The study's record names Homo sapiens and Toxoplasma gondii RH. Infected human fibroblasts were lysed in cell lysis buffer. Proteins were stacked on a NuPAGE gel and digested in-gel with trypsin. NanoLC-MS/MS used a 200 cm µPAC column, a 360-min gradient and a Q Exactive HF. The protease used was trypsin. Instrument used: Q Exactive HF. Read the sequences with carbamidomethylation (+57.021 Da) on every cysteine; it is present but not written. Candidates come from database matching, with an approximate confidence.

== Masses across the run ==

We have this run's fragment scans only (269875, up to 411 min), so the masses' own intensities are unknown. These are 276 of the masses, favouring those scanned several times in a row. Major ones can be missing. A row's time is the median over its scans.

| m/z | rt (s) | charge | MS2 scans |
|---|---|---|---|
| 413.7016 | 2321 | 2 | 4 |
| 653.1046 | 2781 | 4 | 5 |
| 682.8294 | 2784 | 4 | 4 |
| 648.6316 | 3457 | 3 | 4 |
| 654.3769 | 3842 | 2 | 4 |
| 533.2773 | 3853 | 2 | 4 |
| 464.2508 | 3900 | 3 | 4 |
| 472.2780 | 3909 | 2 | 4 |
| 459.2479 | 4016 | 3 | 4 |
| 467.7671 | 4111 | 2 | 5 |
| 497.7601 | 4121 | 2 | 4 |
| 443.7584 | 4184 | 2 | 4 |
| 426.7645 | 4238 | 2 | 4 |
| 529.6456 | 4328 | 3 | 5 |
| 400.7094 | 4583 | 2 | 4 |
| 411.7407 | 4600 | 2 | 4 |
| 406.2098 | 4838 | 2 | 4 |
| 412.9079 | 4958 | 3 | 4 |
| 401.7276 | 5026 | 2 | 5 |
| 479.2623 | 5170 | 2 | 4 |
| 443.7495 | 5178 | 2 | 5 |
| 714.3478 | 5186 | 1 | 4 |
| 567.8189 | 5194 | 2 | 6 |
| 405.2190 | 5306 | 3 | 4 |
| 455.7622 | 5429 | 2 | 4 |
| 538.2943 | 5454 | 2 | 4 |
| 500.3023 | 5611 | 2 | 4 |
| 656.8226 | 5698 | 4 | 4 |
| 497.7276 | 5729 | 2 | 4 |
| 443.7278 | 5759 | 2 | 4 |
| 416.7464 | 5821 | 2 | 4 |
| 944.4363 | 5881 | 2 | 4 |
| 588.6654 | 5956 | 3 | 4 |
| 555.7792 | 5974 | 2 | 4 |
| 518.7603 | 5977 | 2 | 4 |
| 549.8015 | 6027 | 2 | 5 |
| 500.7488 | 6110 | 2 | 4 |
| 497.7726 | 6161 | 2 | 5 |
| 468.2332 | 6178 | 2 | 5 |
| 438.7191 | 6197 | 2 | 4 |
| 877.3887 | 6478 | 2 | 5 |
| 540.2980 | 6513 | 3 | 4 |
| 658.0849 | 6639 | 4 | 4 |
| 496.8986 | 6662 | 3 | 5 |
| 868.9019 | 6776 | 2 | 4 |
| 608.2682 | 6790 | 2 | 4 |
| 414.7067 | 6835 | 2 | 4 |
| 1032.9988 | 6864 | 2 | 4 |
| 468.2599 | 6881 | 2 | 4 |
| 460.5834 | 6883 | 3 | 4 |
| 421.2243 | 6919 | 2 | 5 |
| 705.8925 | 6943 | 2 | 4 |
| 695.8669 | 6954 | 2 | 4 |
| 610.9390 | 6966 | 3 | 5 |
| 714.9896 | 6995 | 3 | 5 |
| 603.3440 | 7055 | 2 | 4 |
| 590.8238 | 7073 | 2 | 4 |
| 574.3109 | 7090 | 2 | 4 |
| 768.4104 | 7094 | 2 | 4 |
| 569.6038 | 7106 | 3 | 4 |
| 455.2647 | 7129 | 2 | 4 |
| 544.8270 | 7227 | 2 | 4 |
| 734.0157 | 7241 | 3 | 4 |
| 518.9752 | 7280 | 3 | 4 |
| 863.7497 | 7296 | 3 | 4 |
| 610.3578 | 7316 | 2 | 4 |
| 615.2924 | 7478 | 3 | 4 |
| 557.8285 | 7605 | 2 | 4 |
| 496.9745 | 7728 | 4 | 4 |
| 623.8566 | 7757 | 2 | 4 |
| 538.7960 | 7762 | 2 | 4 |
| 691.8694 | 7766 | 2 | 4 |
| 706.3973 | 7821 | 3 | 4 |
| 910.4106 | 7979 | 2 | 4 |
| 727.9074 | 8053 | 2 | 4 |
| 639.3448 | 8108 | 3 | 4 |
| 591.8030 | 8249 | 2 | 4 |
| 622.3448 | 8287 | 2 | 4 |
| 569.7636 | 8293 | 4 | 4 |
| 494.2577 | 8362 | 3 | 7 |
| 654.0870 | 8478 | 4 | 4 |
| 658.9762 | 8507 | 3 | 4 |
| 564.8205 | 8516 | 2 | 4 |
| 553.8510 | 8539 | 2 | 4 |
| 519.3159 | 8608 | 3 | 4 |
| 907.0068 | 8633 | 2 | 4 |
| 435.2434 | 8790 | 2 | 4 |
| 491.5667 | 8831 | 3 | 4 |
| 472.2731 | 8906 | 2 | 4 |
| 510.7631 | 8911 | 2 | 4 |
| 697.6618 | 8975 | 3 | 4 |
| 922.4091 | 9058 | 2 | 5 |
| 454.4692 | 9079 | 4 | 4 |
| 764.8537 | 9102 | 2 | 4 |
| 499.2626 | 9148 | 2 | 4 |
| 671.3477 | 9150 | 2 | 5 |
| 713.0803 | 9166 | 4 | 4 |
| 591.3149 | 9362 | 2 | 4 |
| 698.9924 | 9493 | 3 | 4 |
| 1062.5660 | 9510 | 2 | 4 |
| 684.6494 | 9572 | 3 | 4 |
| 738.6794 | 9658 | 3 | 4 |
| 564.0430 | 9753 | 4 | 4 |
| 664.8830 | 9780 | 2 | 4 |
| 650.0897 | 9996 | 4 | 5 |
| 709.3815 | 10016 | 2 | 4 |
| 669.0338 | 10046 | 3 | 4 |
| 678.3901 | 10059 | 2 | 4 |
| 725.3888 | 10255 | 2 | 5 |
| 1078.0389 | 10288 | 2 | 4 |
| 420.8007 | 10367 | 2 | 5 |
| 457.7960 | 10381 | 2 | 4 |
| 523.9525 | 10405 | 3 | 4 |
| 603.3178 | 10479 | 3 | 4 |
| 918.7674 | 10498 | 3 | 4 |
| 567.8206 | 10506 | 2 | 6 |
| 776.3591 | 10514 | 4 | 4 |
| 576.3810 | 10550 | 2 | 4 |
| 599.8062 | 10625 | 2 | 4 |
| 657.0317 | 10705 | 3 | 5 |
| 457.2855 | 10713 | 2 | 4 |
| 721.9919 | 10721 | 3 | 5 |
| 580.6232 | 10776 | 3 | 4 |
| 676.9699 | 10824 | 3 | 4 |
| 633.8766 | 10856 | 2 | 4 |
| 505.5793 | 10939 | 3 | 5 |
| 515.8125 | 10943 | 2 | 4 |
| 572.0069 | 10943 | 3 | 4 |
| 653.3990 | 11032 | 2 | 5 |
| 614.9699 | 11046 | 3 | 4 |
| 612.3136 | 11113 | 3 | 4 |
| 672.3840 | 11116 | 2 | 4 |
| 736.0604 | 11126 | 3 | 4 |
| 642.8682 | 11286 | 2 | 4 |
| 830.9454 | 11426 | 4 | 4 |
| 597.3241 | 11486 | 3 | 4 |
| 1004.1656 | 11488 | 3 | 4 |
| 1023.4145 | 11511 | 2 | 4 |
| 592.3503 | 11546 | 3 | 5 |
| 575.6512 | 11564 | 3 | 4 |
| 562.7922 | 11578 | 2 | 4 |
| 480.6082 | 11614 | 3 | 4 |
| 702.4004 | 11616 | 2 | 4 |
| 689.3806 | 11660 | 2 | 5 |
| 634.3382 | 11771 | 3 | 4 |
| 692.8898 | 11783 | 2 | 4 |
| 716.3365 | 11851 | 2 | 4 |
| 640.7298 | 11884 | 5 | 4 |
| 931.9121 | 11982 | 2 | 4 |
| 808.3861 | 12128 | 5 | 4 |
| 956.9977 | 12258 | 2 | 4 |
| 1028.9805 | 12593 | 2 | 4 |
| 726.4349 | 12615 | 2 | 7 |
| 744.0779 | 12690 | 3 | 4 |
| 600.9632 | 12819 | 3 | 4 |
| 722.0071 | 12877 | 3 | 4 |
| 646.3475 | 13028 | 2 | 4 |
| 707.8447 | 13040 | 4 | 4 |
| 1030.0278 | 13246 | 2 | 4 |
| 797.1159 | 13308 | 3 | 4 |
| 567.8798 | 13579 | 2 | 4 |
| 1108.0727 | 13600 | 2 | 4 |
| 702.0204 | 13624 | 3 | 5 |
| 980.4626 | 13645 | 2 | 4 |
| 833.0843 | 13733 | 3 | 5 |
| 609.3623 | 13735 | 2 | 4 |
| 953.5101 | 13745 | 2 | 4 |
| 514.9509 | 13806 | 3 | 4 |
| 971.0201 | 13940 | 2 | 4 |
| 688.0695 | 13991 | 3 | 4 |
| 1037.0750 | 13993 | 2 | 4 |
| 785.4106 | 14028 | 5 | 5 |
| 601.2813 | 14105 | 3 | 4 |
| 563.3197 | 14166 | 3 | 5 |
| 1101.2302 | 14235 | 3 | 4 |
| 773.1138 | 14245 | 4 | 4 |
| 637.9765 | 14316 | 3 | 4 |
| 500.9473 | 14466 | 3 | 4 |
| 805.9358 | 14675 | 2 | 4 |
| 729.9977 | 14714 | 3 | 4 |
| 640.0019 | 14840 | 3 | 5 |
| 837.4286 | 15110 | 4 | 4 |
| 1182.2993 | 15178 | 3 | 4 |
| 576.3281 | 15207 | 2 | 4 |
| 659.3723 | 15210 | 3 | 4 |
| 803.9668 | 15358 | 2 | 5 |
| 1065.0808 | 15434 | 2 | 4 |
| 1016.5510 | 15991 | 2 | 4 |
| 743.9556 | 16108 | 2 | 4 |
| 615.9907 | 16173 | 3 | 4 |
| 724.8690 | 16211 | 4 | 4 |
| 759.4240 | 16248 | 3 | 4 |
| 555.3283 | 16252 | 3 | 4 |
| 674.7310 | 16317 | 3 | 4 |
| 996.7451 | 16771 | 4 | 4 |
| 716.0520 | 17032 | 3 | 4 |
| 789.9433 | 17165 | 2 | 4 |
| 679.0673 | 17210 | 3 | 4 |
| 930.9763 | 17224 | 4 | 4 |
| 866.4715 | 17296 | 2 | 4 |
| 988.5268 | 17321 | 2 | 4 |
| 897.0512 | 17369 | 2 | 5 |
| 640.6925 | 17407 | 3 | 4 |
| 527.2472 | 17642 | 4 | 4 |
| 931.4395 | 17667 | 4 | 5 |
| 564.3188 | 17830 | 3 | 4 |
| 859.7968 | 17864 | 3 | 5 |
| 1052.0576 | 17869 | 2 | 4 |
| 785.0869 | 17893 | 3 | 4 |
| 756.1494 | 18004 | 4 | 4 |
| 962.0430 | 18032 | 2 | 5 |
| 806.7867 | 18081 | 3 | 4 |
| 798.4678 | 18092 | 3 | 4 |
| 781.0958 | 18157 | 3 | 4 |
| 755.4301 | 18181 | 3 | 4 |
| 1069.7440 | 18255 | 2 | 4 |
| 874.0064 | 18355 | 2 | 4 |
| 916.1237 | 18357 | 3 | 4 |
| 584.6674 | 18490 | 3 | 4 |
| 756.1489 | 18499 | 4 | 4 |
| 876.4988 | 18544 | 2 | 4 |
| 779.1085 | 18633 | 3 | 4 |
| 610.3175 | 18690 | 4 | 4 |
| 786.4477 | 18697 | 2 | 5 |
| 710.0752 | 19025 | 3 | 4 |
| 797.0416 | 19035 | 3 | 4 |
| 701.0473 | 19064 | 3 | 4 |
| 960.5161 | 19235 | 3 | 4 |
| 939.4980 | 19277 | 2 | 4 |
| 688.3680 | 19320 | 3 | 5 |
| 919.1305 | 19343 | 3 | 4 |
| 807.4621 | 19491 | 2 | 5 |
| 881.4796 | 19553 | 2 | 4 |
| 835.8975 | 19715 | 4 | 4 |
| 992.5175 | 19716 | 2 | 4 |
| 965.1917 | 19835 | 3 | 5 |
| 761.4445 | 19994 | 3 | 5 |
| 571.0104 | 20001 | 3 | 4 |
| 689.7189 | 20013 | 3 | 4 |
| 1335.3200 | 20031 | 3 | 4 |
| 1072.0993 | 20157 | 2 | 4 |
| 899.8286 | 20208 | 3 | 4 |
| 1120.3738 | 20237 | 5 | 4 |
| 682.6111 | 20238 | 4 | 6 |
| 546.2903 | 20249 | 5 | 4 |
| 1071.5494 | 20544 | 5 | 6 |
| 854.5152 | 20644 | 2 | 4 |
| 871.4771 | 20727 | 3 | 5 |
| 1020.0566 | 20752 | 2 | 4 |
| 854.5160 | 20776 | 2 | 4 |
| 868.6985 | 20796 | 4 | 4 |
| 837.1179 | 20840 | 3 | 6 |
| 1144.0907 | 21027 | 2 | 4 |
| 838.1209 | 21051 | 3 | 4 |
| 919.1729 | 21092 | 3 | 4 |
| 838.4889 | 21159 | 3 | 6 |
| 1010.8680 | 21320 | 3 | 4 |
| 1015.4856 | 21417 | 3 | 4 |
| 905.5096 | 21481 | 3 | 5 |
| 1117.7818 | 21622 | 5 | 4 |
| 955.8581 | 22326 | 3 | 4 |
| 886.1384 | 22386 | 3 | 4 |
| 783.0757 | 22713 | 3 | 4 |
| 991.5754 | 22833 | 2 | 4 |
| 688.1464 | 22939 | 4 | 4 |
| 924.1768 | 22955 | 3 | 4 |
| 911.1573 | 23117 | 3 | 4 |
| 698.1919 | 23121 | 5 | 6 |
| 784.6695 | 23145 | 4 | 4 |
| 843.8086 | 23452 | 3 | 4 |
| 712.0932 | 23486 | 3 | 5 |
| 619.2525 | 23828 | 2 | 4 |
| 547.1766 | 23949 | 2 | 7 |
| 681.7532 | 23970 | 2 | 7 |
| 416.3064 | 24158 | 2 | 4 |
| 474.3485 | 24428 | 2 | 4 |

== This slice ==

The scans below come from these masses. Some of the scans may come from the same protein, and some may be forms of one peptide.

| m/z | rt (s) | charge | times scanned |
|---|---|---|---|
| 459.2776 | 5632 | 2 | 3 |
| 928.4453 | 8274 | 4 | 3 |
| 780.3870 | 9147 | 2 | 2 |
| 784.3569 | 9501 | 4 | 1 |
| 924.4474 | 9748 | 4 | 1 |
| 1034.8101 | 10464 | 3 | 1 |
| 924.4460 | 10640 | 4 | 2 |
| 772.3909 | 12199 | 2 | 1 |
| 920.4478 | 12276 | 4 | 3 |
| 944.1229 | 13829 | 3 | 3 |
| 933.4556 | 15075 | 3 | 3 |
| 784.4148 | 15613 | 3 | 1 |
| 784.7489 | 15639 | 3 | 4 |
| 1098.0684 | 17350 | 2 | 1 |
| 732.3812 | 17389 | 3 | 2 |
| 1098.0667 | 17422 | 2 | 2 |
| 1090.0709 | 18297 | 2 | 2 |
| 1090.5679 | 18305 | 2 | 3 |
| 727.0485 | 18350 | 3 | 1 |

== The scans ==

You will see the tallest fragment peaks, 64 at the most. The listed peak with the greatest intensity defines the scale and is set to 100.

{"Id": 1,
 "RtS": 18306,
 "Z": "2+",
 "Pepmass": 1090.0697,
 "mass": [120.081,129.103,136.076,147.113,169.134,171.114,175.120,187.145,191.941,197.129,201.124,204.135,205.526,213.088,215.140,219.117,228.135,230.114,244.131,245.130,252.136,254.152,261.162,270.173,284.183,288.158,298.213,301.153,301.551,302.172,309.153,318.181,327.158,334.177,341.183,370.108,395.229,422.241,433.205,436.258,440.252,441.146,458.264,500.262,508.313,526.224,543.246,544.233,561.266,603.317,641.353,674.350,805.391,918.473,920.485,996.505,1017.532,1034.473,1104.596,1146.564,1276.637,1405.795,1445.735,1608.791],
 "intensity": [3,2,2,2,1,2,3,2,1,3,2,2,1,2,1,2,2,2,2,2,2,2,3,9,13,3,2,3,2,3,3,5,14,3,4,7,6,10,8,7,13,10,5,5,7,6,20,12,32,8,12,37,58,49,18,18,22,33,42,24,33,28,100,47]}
Peak assignments: 147.113 y1, 204.135 y2, 318.181 y3, 433.205 y4, 561.266 y5, 674.350 y6, 805.391 y7, 918.473 y8, 1017.532 y9, 1445.735 y13, 1608.791 y14, 171.114 b2, 458.264 b5, 129.103 y1-H2O, 301.153 y3-NH3, 543.246 y5-H2O, 544.233 y5-NH3, 996.505 y18-NH3++, 440.252 b5-H2O, 187.145 internal TI-CO, 197.129 internal TI-H2O, 215.140 internal TI, 244.131 internal GVS, 288.158 internal VST, 302.172 internal STI, 334.177 internal IYG, 136.076 imm. Y
Rank 1: LGVSTIYGIEEVLMIQDNGK, probability 0.99
Source protein: Nascent polypeptide-associated complex subunit beta (TGVEG_257090, A0A125YTJ2, Toxoplasma gondii)

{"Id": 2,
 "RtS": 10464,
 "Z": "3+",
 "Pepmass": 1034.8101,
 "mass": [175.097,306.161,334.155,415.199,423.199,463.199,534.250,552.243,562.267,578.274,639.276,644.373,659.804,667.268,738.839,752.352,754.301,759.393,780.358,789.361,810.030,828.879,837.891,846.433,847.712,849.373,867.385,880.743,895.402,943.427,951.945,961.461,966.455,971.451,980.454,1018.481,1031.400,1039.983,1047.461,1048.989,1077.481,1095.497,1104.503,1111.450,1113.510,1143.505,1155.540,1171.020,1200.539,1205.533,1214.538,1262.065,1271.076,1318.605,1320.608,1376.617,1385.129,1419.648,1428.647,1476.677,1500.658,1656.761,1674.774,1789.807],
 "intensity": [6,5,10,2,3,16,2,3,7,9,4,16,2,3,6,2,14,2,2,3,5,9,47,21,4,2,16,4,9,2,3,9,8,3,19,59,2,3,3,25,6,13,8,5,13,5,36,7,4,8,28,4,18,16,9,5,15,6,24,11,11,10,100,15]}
Peak assignments: 644.373 y5, 759.393 y6, 846.433 y7, 961.461 y8, 1018.481 y9, 1155.540 y10, 578.274 y10++, 1318.605 y11, 659.804 y11++, 1419.648 y12, 1476.677 y13, 738.839 y13++, 789.361 y14++, 1674.774 y15, 837.891 y15++, 1789.807 y16, 895.402 y16++, 951.945 y17++, 980.454 y18++, 1048.989 y19++, 1113.510 y20++, 1171.020 y21++, 1214.538 y22++, 1271.076 y23++, 1320.608 y24++, 880.743 y24+++, 1385.129 y25++, 334.155 b2, 463.199 b3, 562.267 b4, 1143.505 b9, 1200.539 b10, 1428.647 b12, 780.358 y14-H2O++, 1656.761 y15-H2O, 828.879 y15-H2O++, 943.427 y17-NH3++, 971.451 y18-H2O++, 1039.983 y19-H2O++, 1104.503 y20-H2O++, 1205.533 y22-H2O++, 1262.065 y23-H2O++, 1376.617 y25-NH3++, 306.161 a2, 415.199 internal WEV, 423.199 internal HGID
Rank 1: FWEVISDEHGIDPTGTYHGDSDLQLDR, probability 0.99
Source protein: Tubulin beta chain (TUBB, P07437, Homo sapiens)

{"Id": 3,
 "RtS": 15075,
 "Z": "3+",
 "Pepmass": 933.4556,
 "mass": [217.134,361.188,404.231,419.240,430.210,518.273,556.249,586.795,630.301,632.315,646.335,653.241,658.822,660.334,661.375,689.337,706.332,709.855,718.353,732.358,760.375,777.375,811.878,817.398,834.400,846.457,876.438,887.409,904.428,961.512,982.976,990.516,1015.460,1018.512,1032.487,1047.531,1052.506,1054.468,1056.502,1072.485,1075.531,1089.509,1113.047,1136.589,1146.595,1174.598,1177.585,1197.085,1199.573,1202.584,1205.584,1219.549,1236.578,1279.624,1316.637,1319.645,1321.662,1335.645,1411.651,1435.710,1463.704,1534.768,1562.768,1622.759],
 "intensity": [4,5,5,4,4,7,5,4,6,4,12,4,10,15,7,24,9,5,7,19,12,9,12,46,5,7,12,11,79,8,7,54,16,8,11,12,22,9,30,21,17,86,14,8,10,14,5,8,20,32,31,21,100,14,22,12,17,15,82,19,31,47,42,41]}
Peak assignments: 404.231 y3, 518.273 y4, 632.315 y5, 689.337 y6, 760.375 y7, 817.398 y8, 904.428 y9, 1032.487 y10, 1089.509 y11, 1236.578 y12, 1335.645 y13, 982.976 y18++, 1056.502 y19++, 1113.047 y20++, 1205.584 y22++, 990.516 b9, 1202.584 b11, 1316.637 b12, 658.822 b12++, 1463.704 b13, 732.358 b13++, 1562.768 b14, 887.409 y9-NH3, 1015.460 y10-NH3, 1072.485 y11-NH3, 1219.549 y12-NH3, 1197.085 y22-NH3++, 556.249 b6-H2O, 1174.598 a11, 1435.710 a13, 361.188 internal NFV, 430.210 internal PFGQ
Rank 1: SGPFGQIFRPDNFVFGQSGAGNNWAK, probability 0.99
Source protein: Tubulin beta chain (TUBB, P07437, Homo sapiens) (or a close relative)

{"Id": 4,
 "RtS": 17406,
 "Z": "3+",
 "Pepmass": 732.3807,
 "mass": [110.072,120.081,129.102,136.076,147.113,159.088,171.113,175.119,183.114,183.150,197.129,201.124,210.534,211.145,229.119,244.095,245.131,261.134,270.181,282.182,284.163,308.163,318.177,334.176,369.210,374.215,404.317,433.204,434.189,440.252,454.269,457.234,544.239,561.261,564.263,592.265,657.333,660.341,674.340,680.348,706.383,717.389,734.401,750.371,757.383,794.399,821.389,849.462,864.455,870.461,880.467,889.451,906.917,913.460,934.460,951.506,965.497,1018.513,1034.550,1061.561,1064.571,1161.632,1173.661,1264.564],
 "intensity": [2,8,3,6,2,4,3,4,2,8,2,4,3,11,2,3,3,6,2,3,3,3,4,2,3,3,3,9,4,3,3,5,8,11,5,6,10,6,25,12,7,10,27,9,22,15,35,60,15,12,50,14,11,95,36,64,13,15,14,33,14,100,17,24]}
Against scan 1, this peptide measures about 16.00 Da heavier. Shared peaks include scan 1's b2, y1, y3, y4, y5 and y6. Moved by the same mass: scan 1's y7 to 821.389, y8 to 934.460.
Peak assignments: 147.113 y1, 318.177 y3, 433.204 y4, 561.261 y5, 674.340 y6, 821.389 y7, 934.460 y8, 171.113 b2, 270.181 b3, 734.401 b7, 129.102 y1-H2O, 544.239 y5-NH3, 757.383 y7-CH4SO, 870.461 y8-CH4SO, 440.252 b5-H2O, 136.076 imm. Y
Rank 1: LGVSTIYGIEEVLM[Oxidation]IQDNGK, probability 0.99
Source protein: Nascent polypeptide-associated complex subunit beta (TGVEG_257090, A0A125YTJ2, Toxoplasma gondii)

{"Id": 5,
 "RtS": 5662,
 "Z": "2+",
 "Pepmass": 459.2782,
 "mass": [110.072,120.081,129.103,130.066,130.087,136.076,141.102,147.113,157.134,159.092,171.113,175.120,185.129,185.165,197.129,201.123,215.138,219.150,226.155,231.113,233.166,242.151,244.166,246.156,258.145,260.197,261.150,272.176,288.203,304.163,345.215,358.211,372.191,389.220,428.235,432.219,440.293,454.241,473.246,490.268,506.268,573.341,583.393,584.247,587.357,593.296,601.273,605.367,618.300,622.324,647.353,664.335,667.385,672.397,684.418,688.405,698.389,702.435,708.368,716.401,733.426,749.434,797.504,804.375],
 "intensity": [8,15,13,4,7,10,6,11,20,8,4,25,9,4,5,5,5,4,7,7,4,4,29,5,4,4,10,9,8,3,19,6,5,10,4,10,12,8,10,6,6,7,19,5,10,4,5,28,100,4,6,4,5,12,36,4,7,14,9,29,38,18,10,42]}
Peak assignments: 147.113 y1, 244.166 y2, 345.215 y3, 605.367 y5, 733.426 y6, 185.129 b2, 573.341 b5, 129.103 y1-H2O, 130.087 y1-NH3, 226.155 y2-H2O, 587.357 y5-H2O, 716.401 y6-NH3, 358.211 y6-H2O++, 157.134 a2, 389.220 internal LQF, 490.268 internal QFLT, 120.081 imm. F
Rank 1: ALQFLTPK, probability 0.99
Source protein: Nascent polypeptide-associated complex subunit beta (TGVEG_257090, A0A125YTJ2, Toxoplasma gondii)

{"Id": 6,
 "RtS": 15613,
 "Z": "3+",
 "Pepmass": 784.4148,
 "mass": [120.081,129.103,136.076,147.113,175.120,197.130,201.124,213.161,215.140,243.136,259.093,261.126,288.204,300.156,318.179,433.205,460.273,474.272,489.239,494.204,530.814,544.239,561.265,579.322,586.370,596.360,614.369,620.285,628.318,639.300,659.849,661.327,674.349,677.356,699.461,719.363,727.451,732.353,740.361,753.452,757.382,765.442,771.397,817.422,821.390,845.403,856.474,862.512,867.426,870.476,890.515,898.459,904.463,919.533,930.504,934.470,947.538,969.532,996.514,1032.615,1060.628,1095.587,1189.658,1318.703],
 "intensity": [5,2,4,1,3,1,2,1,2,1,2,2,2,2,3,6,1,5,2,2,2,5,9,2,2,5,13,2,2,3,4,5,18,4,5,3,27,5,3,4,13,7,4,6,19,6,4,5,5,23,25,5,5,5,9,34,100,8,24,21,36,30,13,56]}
Compared with scan 4, the neutral mass is about 156.10 Da heavier. Shared peaks include scan 4's y1, y3, y4, y5, y6, y7 and y8. Moved by the same mass: that scan's b7 to 890.515 (b8 here).
Peak assignments: 147.113 y1, 318.179 y3, 433.205 y4, 561.265 y5, 674.349 y6, 821.390 y7, 934.470 y8, 614.369 b6, 727.451 b7, 890.515 b8, 947.538 b9, 474.272 b9++, 1060.628 b10, 530.814 b10++, 1189.658 b11, 1318.703 b12, 659.849 b12++, 129.103 y1-H2O, 544.239 y5-NH3, 757.382 y7-CH4SO, 870.476 y8-CH4SO, 596.360 b6-H2O, 930.504 b9-NH3, 586.370 a6, 197.130 internal TI-H2O, 213.161 internal VL, 215.140 internal TI, 243.136 internal IE, 259.093 internal EE, 261.126 internal LM[Oxidation], 300.156 internal GIE, 489.239 internal EVLM[Oxidation], 136.076 imm. Y
Rank 1: RLGVSTIYGIEEVLM[Oxidation]IQDNGK, probability 0.99
Source protein: Nascent polypeptide-associated complex subunit beta (TGVEG_257090, A0A125YTJ2, Toxoplasma gondii)

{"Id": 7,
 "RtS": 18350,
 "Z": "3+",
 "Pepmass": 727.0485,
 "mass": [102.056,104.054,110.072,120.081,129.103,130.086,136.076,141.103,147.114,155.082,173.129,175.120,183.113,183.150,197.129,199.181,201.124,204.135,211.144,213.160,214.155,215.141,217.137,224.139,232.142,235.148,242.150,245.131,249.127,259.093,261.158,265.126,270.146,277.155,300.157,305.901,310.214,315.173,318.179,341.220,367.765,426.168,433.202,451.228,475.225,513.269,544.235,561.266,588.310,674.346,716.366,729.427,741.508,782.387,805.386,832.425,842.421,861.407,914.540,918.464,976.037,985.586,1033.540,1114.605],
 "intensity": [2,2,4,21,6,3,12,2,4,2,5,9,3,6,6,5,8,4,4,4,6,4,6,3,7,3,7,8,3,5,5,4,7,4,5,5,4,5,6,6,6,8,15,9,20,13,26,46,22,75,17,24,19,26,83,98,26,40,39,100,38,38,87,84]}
Same neutral mass as scan 1, at another charge. Shared peaks include scan 1's y1, y2, y3, y4, y5, y6, y7 and y8.
Peak assignments: 147.114 y1, 204.135 y2, 318.179 y3, 433.202 y4, 561.266 y5, 674.346 y6, 805.386 y7, 918.464 y8, 1033.540 b10, 129.103 y1-H2O, 130.086 y1-NH3, 544.235 y5-NH3, 451.228 y8-NH3++, 197.129 internal TI-H2O, 213.160 internal VL, 214.155 internal IQ-CO, 215.141 internal TI, 217.137 internal LM-CO, 242.150 internal IQ, 245.131 internal LM, 259.093 internal EE, 277.155 internal IY, 300.157 internal GIE, 102.056 imm. E, 104.054 imm. M, 136.076 imm. Y
Rank 1: LGVSTIYGIEEVLMIQDNGK, probability 0.90
Source protein: Nascent polypeptide-associated complex subunit beta (TGVEG_257090, A0A125YTJ2, Toxoplasma gondii)

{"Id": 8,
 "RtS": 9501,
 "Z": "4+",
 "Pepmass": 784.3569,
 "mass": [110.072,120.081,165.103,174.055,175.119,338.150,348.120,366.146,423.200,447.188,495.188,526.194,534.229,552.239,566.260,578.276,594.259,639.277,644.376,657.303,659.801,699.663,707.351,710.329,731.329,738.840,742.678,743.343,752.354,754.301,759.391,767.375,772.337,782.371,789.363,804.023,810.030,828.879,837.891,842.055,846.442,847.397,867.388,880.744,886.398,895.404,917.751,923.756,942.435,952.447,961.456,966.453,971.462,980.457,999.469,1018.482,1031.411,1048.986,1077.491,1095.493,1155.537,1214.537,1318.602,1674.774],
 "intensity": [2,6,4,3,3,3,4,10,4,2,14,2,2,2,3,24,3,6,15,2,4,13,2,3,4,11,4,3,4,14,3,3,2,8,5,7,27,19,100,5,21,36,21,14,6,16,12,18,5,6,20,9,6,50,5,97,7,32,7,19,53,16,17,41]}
Against scan 2, this peptide measures about 31.99 Da heavier. The peaks in common include scan 2's y14++, y15, y15++, y16++, y18++, y19++, y22++ and y24+++. Shifted by that mass: scan 2's b2 to 366.146, b3 to 495.188, b4 to 594.259.
Peak assignments: 175.119 y1, 644.376 y5, 961.456 y8, 1018.482 y9, 1155.537 y10, 578.276 y10++, 1318.602 y11, 659.801 y11++, 710.329 y12++, 738.840 y13++, 789.363 y14++, 1674.774 y15, 837.891 y15++, 895.404 y16++, 980.457 y18++, 1048.986 y19++, 699.663 y19+++, 742.678 y20+++, 1214.537 y22++, 810.030 y22+++, 880.744 y24+++, 923.756 y25+++, 366.146 b2, 495.188 b3, 594.259 b4, 828.879 y15-H2O++, 886.398 y16-H2O++, 971.462 y18-H2O++, 338.150 a2, 566.260 a4, 348.120 internal W[Dioxidation]E, 423.200 internal HGID, 447.188 internal W[Dioxidation]EV, 657.303 internal PTGTYH, 110.072 imm. H, 120.081 imm. F
Rank 1: FW[Dioxidation]EVISDEHGIDPTGTYHGDSDLQLDR, probability 0.90
Source protein: Tubulin beta chain (TUBB, P07437, Homo sapiens)

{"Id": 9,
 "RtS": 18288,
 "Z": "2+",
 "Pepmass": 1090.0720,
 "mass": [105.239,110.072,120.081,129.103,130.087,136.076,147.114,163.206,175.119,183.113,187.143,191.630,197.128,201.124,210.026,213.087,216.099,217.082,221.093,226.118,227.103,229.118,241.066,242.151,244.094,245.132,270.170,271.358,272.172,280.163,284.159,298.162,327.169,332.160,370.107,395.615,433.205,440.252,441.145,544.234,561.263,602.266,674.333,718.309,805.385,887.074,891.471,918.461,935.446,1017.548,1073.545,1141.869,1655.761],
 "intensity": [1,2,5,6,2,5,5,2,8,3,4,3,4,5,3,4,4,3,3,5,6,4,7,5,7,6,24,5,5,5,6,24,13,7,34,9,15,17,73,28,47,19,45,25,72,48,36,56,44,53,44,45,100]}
The same precursor as scan 1 and at about the same time. The peaks in common include scan 1's y1, y4, y5, y7, y8 and y9.
Peak assignments: 147.114 y1, 433.205 y4, 561.263 y5, 805.385 y7, 918.461 y8, 1017.548 y9, 129.103 y1-H2O, 130.087 y1-NH3, 544.234 y5-NH3, 440.252 b5-H2O, 136.076 imm. Y
Rank 1: LGVSTIYGIEEVLMIQDNGK, probability 0.90
Source protein: Nascent polypeptide-associated complex subunit beta (TGVEG_257090, A0A125YTJ2, Toxoplasma gondii)

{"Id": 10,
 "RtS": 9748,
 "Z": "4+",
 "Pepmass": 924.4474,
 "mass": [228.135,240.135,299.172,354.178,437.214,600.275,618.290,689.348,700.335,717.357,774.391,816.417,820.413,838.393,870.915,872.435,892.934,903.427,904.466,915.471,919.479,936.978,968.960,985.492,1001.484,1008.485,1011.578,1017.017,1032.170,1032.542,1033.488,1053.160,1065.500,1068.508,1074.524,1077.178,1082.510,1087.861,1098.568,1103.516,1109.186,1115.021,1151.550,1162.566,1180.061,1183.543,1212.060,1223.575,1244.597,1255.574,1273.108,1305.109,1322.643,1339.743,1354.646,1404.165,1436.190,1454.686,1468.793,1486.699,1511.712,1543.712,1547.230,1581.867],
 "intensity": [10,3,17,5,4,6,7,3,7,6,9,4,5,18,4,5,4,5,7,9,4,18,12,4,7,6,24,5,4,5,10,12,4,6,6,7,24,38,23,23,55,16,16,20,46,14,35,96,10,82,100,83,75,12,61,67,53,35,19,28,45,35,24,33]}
Peak assignments: 838.393 y7, 1008.485 y9, 1065.500 y10, 1162.566 y11, 968.960 y17++, 1033.488 y18++, 1115.021 y19++, 1183.543 y20++, 1212.060 y21++, 1255.574 y22++, 1305.109 y23++, 1354.646 y24++, 903.427 y24+++, 1436.190 y25++, 1486.699 y26++, 1543.712 y27++, 1053.160 y28+++, 1109.186 y30+++, 228.135 b2, 299.172 b3, 985.492 b28+++, 774.391 y7-CH4SO, 1098.568 y11-CH4SO, 1001.484 y18-CH4SO++, 1151.550 y20-CH4SO++, 1180.061 y21-CH4SO++, 1223.575 y22-CH4SO++, 1273.108 y23-CH4SO++, 1322.643 y24-CH4SO++, 1511.712 y27-CH4SO++, 870.915 b17-H2O++, 240.135 internal AAP, 354.178 internal PAAN, 618.290 internal PAANTY
Rank 1: VQAAPAANTYVVSGHYEERPNMFPGGLPGM[Oxidation]FSQR, probability 0.99
Source protein: Nascent polypeptide-associated complex subunit beta (TGVEG_257090, A0A125YTJ2, Toxoplasma gondii)

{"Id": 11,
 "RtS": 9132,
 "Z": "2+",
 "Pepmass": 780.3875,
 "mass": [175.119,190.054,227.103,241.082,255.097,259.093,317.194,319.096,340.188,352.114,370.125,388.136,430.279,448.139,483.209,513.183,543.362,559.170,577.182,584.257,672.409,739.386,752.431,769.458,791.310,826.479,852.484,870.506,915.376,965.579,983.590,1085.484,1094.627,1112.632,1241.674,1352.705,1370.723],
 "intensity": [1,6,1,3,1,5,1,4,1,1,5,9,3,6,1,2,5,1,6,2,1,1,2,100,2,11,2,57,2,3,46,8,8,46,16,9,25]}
Peak assignments: 175.119 y1, 317.194 y3, 430.279 y4, 543.362 y5, 672.409 y6, 769.458 y7, 870.506 y8, 983.590 y9, 1112.632 y10, 1241.674 y11, 1370.723 y12, 190.054 b1, 319.096 b2, 448.139 b3, 577.182 b4, 791.310 b6, 752.431 y7-NH3, 965.579 y9-H2O, 1094.627 y10-H2O, 1352.705 y12-H2O, 255.097 b2-CH4SO, 513.183 b4-CH4SO, 559.170 b4-H2O, 227.103 internal PE, 241.082 internal EE-H2O, 259.093 internal EE, 340.188 internal PEI, 370.125 internal EEE-H2O, 388.136 internal EEE
Rank 1: [Acetyl]-M[Oxidation]EEELTPEILAAR, probability 0.99
Source protein: Nascent polypeptide-associated complex subunit beta (TGVEG_257090, A0A125YTJ2, Toxoplasma gondii)

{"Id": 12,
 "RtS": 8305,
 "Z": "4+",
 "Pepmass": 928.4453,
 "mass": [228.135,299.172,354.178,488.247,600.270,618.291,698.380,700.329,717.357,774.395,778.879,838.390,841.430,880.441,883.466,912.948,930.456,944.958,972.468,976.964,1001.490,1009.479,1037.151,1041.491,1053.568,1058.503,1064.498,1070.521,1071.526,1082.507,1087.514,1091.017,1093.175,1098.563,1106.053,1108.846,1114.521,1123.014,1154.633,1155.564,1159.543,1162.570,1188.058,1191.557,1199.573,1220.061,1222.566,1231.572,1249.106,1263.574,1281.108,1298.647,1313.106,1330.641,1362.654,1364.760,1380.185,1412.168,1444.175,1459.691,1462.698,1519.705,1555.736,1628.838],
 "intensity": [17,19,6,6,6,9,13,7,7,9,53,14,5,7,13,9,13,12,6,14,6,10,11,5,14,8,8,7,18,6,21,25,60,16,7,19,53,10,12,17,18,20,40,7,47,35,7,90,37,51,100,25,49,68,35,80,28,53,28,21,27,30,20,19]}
Compared with scan 10, this peptide measures about 15.99 Da heavier. Recurring here: scan 10's b2, b3, y7 and y11. Moved by the same mass, divided by the ion's charge: that scan's y17++ to 976.964, y18++ to 1041.491, y19++ to 1123.014, y20++ to 1191.557, y21++ to 1220.061.
Peak assignments: 838.390 y7, 1162.570 y11, 976.964 y17++, 1041.491 y18++, 1123.014 y19++, 1191.557 y20++, 1220.061 y21++, 1263.574 y22++, 1313.106 y23++, 1362.654 y24++, 1444.175 y25++, 1058.503 y28+++, 1114.521 y30+++, 228.135 b2, 299.172 b3, 774.395 y7-CH4SO, 944.958 y17-CH4SO++, 1009.479 y18-CH4SO++, 1091.017 y19-CH4SO++, 1159.543 y20-CH4SO++, 1188.058 y21-CH4SO++, 1231.572 y22-CH4SO++, 1281.108 y23-CH4SO++, 1330.641 y24-CH4SO++, 1412.168 y25-CH4SO++, 354.178 internal PAAN, 618.291 internal PAANTY
Rank 1: VQAAPAANTYVVSGHYEERPNM[Oxidation]FPGGLPGM[Oxidation]FSQR, probability 0.90
Source protein: Nascent polypeptide-associated complex subunit beta (TGVEG_257090, A0A125YTJ2, Toxoplasma gondii)

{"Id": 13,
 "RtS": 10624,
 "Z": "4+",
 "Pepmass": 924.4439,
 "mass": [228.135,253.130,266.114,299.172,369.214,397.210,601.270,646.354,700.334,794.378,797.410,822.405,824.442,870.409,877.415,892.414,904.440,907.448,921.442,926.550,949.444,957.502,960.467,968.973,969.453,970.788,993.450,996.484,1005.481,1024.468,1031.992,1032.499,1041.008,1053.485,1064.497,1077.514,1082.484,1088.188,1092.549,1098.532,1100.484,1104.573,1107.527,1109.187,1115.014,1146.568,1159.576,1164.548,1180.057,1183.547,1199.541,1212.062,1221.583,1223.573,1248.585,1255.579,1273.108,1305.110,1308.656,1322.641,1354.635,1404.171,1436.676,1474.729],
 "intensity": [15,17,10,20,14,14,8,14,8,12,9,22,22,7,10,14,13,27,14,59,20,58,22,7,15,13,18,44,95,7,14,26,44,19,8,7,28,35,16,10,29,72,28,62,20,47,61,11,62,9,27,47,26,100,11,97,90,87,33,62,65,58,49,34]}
Same precursor as scan 10, but 15 min later. A modification may sit on another residue here, which would move the fragments between the two sites. The peaks in common include scan 10's y17++, y19++, y20++, y21++, y22++, y23++, y24++ and y30+++.
Peak assignments: 822.405 y7, 1146.568 y11, 904.440 y16++, 968.973 y17++, 1115.014 y19++, 1183.547 y20++, 1212.062 y21++, 1255.579 y22++, 1305.110 y23++, 870.409 y23+++, 1354.635 y24++, 1109.187 y30+++, 228.135 b2, 299.172 b3, 824.442 b9, 1053.485 b30+++, 1032.499 y10-NH3, 960.467 y17-NH3++, 1024.468 y18-H2O++, 1180.057 y21-CH4SO++, 1223.573 y22-CH4SO++, 1273.108 y23-CH4SO++, 1322.641 y24-CH4SO++
Rank 1: VQAAPAANTYVVSGHYEERPNM[Oxidation]FPGGLPGMFSQR, probability 0.90
Source protein: Nascent polypeptide-associated complex subunit beta (TGVEG_257090, A0A125YTJ2, Toxoplasma gondii)

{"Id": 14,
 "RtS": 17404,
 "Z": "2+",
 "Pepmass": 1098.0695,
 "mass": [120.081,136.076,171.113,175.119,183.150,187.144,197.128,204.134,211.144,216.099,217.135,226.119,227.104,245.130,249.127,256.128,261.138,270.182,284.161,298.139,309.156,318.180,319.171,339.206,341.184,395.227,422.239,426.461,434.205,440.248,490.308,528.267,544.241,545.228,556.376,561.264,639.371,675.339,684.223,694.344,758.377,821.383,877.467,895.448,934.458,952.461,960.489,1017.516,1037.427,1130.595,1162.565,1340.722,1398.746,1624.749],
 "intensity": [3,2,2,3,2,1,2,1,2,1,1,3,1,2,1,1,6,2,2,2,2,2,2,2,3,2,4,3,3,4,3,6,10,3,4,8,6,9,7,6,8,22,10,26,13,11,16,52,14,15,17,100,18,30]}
Same neutral mass as scan 4, at another charge and at about the same time. The peaks in common include that scan's b2, b3, y3, y5, y7 and y8.
Peak assignments: 204.134 y2, 318.180 y3, 561.264 y5, 821.383 y7, 934.458 y8, 1162.565 y10, 171.113 b2, 270.182 b3, 544.241 y5-NH3, 694.344 y12-NH3++, 339.206 b4-H2O, 440.248 b5-H2O, 136.076 imm. Y
Rank 1: LGVSTIYGIEEVLM[Oxidation]IQDNGK, probability 0.90
Source protein: Nascent polypeptide-associated complex subunit beta (TGVEG_257090, A0A125YTJ2, Toxoplasma gondii)

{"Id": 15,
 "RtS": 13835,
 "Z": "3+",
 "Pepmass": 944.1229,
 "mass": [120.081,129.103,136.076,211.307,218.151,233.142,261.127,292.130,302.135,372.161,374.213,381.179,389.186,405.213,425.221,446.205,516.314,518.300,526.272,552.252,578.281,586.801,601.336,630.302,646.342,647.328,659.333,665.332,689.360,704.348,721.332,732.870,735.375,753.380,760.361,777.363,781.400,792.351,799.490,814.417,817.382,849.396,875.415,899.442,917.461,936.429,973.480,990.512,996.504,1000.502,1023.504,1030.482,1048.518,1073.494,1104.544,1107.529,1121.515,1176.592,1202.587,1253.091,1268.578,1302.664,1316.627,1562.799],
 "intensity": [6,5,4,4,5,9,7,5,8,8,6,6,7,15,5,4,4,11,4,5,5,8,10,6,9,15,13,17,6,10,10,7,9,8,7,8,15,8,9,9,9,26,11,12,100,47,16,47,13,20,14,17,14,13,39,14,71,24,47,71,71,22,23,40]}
Peak assignments: 218.151 y2, 721.332 y6, 792.351 y7, 849.396 y8, 936.429 y9, 1121.515 y11, 1268.578 y12, 389.186 b4, 446.205 b5, 990.512 b9, 1202.587 b11, 1316.627 b12, 1562.799 b14, 129.103 y1-H2O, 552.252 y11-H2O++, 817.382 b8-NH3, 973.480 b9-NH3, 875.415 b16-NH3++, 120.081 imm. F
Rank 1: SGPFGQIFRPDNFVFGQSGAGNNW[Dioxidation]AK, probability 0.35
Source protein: Tubulin beta chain (TUBB, P07437, Homo sapiens) (or a close relative), if the peptide is right

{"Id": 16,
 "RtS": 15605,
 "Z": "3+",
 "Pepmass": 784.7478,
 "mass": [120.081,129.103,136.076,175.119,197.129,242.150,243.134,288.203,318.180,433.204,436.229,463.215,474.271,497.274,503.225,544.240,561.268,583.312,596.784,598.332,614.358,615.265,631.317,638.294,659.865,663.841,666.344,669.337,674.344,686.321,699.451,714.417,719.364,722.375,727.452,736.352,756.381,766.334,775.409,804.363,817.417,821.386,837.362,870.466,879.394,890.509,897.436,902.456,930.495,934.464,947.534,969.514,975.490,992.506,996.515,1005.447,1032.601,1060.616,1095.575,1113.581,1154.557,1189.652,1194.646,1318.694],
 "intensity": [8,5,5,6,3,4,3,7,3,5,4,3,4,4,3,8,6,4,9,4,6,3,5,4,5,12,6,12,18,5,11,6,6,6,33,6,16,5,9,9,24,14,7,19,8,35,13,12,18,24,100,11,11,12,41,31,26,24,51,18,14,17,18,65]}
Peak assignments: 318.180 y3, 433.204 y4, 561.268 y5, 674.344 y6, 821.386 y7, 934.464 y8, 614.358 b6, 727.452 b7, 890.509 b8, 947.534 b9, 474.271 b9++, 1060.616 b10, 1189.652 b11, 1318.694 b12, 659.865 b12++, 129.103 y1-H2O, 544.240 y5-NH3, 804.363 y7-NH3, 870.466 y8-CH4SO, 722.375 y13-H2O++, 930.495 b9-NH3, 699.451 a7, 242.150 internal IQ, 243.134 internal IE, 136.076 imm. Y
Rank 1: RLGVSTIYGIEEVLM[Oxidation]IQDNGK selected as M+1, probability 0.99
Source protein: Nascent polypeptide-associated complex subunit beta (TGVEG_257090, A0A125YTJ2, Toxoplasma gondii)

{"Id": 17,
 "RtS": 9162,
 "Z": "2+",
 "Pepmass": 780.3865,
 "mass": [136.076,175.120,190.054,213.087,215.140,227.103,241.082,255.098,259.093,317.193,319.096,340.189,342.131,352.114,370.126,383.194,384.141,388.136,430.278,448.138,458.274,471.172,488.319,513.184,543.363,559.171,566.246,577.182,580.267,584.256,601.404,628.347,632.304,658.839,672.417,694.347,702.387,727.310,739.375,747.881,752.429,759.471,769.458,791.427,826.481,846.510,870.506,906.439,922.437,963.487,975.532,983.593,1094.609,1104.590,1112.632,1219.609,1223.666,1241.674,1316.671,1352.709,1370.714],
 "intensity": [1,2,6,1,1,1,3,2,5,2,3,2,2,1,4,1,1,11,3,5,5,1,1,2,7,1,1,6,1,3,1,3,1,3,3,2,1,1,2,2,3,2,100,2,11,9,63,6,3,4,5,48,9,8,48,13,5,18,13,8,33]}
Same precursor as scan 11. Recurring here: that scan's y4, y5, y7, y8, y9, y10, y11 and y12.
Peak assignments: 175.120 y1, 317.193 y3, 430.278 y4, 543.363 y5, 769.458 y7, 870.506 y8, 983.593 y9, 1112.632 y10, 1241.674 y11, 1370.714 y12, 190.054 b1, 319.096 b2, 448.138 b3, 577.182 b4, 752.429 y7-NH3, 1223.666 y11-H2O, 1352.709 y12-H2O, 255.098 b2-CH4SO, 384.141 b3-CH4SO, 513.184 b4-CH4SO, 559.171 b4-H2O, 727.310 b6-CH4SO, 215.140 internal LT, 227.103 internal PE, 241.082 internal EE-H2O, 259.093 internal EE, 340.189 internal PEI, 370.126 internal EEE-H2O, 388.136 internal EEE
Rank 1: [Acetyl]-M[Oxidation]EEELTPEILAAR, probability 0.99
Source protein: Nascent polypeptide-associated complex subunit beta (TGVEG_257090, A0A125YTJ2, Toxoplasma gondii)

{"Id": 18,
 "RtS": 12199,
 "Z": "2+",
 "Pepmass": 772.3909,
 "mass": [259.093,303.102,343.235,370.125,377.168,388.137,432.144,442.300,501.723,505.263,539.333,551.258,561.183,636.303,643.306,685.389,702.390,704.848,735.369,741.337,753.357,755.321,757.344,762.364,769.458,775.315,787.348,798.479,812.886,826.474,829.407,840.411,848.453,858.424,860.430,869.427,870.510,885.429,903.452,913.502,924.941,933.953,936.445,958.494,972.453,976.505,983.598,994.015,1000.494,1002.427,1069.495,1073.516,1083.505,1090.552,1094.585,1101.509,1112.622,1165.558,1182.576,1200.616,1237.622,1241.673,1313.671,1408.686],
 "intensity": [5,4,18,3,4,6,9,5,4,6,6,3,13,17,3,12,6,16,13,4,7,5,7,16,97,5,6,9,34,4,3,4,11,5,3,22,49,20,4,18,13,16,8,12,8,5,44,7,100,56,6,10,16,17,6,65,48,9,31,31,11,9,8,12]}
Compared with scan 17, this peptide measures about 15.99 Da lighter. Recurring here: that scan's y7, y8, y9, y10 and y11. Moved by the same mass: scan 17's b2 to 303.102, b3 to 432.144, b4 to 561.183.
Peak assignments: 769.458 y7, 870.510 y8, 983.598 y9, 1112.622 y10, 1241.673 y11, 303.102 b2, 432.144 b3, 561.183 b4, 775.315 b6, 370.125 internal EEE-H2O, 388.137 internal EEE
Rank 1: [Acetyl]-MEEELTPEILAAR, probability 0.90
Source protein: Nascent polypeptide-associated complex subunit beta (TGVEG_257090, A0A125YTJ2, Toxoplasma gondii)
Likely also present: DKLDGNELDLSLSDLNEVPVK, charge 3, m/z 771.73; its peaks: 343.235 y3, 442.300 y4, 643.306 b6, 685.389 y6, 798.479 y7, 885.429 b8, 913.502 y8

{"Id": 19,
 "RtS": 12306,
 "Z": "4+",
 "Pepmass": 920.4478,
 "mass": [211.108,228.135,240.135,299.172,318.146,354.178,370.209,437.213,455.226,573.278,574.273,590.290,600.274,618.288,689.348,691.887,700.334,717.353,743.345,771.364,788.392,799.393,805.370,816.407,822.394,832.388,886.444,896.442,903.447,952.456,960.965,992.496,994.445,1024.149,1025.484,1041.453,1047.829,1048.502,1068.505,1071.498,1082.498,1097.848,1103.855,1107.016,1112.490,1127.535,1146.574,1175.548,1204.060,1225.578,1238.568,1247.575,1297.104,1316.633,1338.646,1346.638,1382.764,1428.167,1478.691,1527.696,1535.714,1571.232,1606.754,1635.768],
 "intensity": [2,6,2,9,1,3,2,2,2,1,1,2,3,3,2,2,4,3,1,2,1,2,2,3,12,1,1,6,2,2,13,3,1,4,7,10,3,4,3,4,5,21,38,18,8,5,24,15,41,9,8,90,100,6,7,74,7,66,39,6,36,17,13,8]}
Relative to scan 13, this peptide measures about 15.98 Da lighter. The peaks in common include that scan's b2, b3, y7 and y11. Moved by the same mass, divided by the ion's charge: that scan's y16++ to 896.442, y17++ to 960.965, y19++ to 1107.016, y20++ to 1175.548, y21++ to 1204.060.
Peak assignments: 822.394 y7, 992.496 y9, 1146.574 y11, 1635.768 y15, 896.442 y16++, 960.965 y17++, 1025.484 y18++, 1107.016 y19++, 1175.548 y20++, 1204.060 y21++, 1247.575 y22++, 1297.104 y23++, 1346.638 y24++, 1428.167 y25++, 952.456 y25+++, 1478.691 y26++, 1535.714 y27++, 1024.149 y27+++, 1571.232 y28++, 1047.829 y28+++, 1606.754 y29++, 1071.498 y29+++, 1103.855 y30+++, 1127.535 y31+++, 228.135 b2, 299.172 b3, 370.209 b4, 805.370 y7-NH3, 1238.568 y22-H2O++, 211.108 b2-NH3, 240.135 internal AAP, 354.178 internal PAAN, 455.226 internal PAANT, 618.288 internal PAANTY
Rank 1: VQAAPAANTYVVSGHYEERPNMFPGGLPGMFSQR, probability 0.99
Source protein: Nascent polypeptide-associated complex subunit beta (TGVEG_257090, A0A125YTJ2, Toxoplasma gondii)

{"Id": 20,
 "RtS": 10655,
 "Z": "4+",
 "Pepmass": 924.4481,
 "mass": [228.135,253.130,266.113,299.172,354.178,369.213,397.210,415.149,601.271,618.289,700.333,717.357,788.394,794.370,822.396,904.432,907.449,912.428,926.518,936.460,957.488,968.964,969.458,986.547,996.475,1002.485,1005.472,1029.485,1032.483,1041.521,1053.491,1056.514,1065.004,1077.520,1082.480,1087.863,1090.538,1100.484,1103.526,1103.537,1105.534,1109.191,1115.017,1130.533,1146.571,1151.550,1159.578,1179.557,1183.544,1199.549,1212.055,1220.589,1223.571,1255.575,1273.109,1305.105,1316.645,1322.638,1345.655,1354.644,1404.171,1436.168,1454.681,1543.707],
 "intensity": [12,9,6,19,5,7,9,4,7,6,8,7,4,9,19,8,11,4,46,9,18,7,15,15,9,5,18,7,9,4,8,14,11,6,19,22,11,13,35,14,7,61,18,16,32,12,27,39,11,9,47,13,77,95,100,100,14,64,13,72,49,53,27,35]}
Same precursor as scan 10, but 15 min later. A modification may sit on another residue here, which would move the fragments between the two sites. Shared peaks include that scan's y20++, y21++, y22++, y23++, y24++, y25++, y27++ and y30+++.
Peak assignments: 822.396 y7, 1146.571 y11, 904.432 y16++, 968.964 y17++, 1115.017 y19++, 1183.544 y20++, 1212.055 y21++, 1255.575 y22++, 1305.105 y23++, 1354.644 y24++, 1436.168 y25++, 1543.707 y27++, 1029.485 y27+++, 1109.191 y30+++, 228.135 b2, 299.172 b3, 1053.491 b30+++, 1032.483 y10-NH3, 1151.550 y20-CH4SO++, 1223.571 y22-CH4SO++, 1273.109 y23-CH4SO++, 1322.638 y24-CH4SO++, 1404.171 y25-CH4SO++, 354.178 internal PAAN, 618.289 internal PAANTY, 969.458 y17++ 13C
Rank 1: VQAAPAANTYVVSGHYEERPNM[Oxidation]FPGGLPGMFSQR, probability 0.90
Source protein: Nascent polypeptide-associated complex subunit beta (TGVEG_257090, A0A125YTJ2, Toxoplasma gondii)

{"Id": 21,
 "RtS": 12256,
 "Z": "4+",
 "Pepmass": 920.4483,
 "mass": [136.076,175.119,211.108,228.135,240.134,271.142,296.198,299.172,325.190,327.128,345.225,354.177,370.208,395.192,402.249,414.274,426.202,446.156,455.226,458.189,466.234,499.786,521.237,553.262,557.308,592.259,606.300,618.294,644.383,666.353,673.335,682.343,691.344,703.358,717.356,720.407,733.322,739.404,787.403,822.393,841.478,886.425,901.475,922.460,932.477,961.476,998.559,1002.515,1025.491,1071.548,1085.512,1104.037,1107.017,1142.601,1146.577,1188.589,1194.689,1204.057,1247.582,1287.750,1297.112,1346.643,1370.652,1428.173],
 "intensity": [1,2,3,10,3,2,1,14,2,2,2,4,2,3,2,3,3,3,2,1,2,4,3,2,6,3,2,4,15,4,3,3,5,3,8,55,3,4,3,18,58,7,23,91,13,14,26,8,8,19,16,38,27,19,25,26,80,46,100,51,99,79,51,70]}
The same precursor as scan 19. Shared peaks include scan 19's y11, y18++, y19++, y21++, y22++, y23++, y24++ and y25++.
Peak assignments: 175.119 y1, 822.393 y7, 1146.577 y11, 1025.491 y18++, 1107.017 y19++, 1204.057 y21++, 1247.582 y22++, 1297.112 y23++, 1346.643 y24++, 1428.173 y25++, 228.135 b2, 299.172 b3, 370.208 b4, 211.108 b2-NH3, 240.134 internal AAP, 271.142 internal QAA, 325.190 internal PGGL, 354.177 internal PAAN, 455.226 internal PAANT, 136.076 imm. Y
Rank 1: VQAAPAANTYVVSGHYEERPNMFPGGLPGMFSQR, probability 0.90
Source protein: Nascent polypeptide-associated complex subunit beta (TGVEG_257090, A0A125YTJ2, Toxoplasma gondii)

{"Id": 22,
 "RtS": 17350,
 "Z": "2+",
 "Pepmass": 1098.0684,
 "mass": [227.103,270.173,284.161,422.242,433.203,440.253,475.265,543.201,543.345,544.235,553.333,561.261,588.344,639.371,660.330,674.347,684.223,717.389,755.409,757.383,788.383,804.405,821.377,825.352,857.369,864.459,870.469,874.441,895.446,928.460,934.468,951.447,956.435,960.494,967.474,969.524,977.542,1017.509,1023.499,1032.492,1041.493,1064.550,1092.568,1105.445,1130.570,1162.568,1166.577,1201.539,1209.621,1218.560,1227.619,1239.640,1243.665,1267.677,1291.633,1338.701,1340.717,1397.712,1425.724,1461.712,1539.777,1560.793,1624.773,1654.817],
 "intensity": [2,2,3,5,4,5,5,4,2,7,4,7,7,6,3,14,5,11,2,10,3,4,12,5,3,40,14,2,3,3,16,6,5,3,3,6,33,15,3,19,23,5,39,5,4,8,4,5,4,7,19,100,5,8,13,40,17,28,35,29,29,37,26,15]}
Same neutral mass as scan 4, at another charge. Recurring here: scan 4's y4, y5, y6, y7 and y8.
Peak assignments: 433.203 y4, 561.261 y5, 674.347 y6, 821.377 y7, 934.468 y8, 1162.568 y10, 1291.633 y11, 1461.712 y13, 1624.773 y14, 544.235 y5-NH3, 757.383 y7-CH4SO, 870.469 y8-CH4SO, 1227.619 y11-CH4SO, 1560.793 y14-CH4SO, 440.253 b5-H2O, 553.333 b6-H2O, 1243.665 b12-H2O
Rank 1: LGVSTIYGIEEVLM[Oxidation]IQDNGK, probability 0.90
Source protein: Nascent polypeptide-associated complex subunit beta (TGVEG_257090, A0A125YTJ2, Toxoplasma gondii)
Likely also present: IPESGGDNSVFDIFELTGAAR, charge 2, m/z 1098.04; its peaks: 588.344 y6, 717.389 y7, 864.459 y8, 956.435 b10, 977.542 y9, 1092.568 y10, 1239.640 y11, 1338.701 y12, 1425.724 y13, 1539.777 y14

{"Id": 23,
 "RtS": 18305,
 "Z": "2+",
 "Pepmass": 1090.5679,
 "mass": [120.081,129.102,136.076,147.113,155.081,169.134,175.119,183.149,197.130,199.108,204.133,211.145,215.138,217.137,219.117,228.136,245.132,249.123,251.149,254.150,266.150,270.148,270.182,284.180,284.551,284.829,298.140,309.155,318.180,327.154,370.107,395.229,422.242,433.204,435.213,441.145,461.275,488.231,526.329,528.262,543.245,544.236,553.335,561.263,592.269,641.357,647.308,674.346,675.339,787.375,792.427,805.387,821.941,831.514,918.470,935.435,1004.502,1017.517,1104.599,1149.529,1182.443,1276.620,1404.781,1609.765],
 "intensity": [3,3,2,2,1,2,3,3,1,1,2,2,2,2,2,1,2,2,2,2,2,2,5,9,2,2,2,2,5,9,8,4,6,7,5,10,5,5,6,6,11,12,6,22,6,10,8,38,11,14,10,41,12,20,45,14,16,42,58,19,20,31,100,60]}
Peak assignments: no assignments
Rank 1: unknown

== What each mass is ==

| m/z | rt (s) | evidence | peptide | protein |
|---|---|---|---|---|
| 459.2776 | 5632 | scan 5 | ALQFLTPK | Nascent polypeptide-associated complex subunit beta (A0A125YTJ2) |
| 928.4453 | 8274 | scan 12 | VQAAPAANTYVVSGHYEERPNM[Oxidation]FPGGLPGM[Oxidation]FSQR | Nascent polypeptide-associated complex subunit beta (A0A125YTJ2) |
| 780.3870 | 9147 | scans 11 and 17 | [Acetyl]-M[Oxidation]EEELTPEILAAR | Nascent polypeptide-associated complex subunit beta (A0A125YTJ2) |
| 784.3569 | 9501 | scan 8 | FW[Dioxidation]EVISDEHGIDPTGTYHGDSDLQLDR | TUBB |
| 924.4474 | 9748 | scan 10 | VQAAPAANTYVVSGHYEERPNMFPGGLPGM[Oxidation]FSQR | Nascent polypeptide-associated complex subunit beta (A0A125YTJ2) |
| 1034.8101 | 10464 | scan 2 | FWEVISDEHGIDPTGTYHGDSDLQLDR | TUBB |
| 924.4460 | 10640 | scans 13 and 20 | VQAAPAANTYVVSGHYEERPNM[Oxidation]FPGGLPGMFSQR | Nascent polypeptide-associated complex subunit beta (A0A125YTJ2) |
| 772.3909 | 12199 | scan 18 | [Acetyl]-MEEELTPEILAAR | Nascent polypeptide-associated complex subunit beta (A0A125YTJ2) |
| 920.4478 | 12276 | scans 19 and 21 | VQAAPAANTYVVSGHYEERPNMFPGGLPGMFSQR | Nascent polypeptide-associated complex subunit beta (A0A125YTJ2) |
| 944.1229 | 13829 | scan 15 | SGPFGQIFRPDNFVFGQSGAGNNW[Dioxidation]AK (only a guess) | TUBB (or a close relative), if the peptide is right |
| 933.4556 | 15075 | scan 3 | SGPFGQIFRPDNFVFGQSGAGNNWAK | TUBB (or a close relative) |
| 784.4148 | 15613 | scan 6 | RLGVSTIYGIEEVLM[Oxidation]IQDNGK | Nascent polypeptide-associated complex subunit beta (A0A125YTJ2) |
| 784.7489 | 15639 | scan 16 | RLGVSTIYGIEEVLM[Oxidation]IQDNGK selected as M+1 | Nascent polypeptide-associated complex subunit beta (A0A125YTJ2) |
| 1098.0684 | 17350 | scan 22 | LGVSTIYGIEEVLM[Oxidation]IQDNGK | Nascent polypeptide-associated complex subunit beta (A0A125YTJ2) |
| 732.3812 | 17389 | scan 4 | LGVSTIYGIEEVLM[Oxidation]IQDNGK | Nascent polypeptide-associated complex subunit beta (A0A125YTJ2) |
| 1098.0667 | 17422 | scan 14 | LGVSTIYGIEEVLM[Oxidation]IQDNGK | Nascent polypeptide-associated complex subunit beta (A0A125YTJ2) |
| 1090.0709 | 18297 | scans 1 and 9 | LGVSTIYGIEEVLMIQDNGK | Nascent polypeptide-associated complex subunit beta (A0A125YTJ2) |
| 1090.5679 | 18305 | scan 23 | no label | - |
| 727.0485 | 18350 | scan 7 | LGVSTIYGIEEVLMIQDNGK | Nascent polypeptide-associated complex subunit beta (A0A125YTJ2) |

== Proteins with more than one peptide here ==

- Scans 1, 4, 5, 6, 7, 9, 10, 11, 12, 13, 14, 16, 17, 18, 19, 20, 21 and 22: 5 peptides of Nascent polypeptide-associated complex subunit beta (TGVEG_257090, A0A125YTJ2, Toxoplasma gondii). These scans cover residues 170-182 and 226-288 of its 359 residues.
- Scans 2, 3 and 8: 2 peptides of Tubulin beta chain (TUBB, P07437, Homo sapiens). These scans cover residues 20-46 and 78-103 of its 444 residues. 1 of the peptides could also come from a close relative. Scan 15 may belong here too.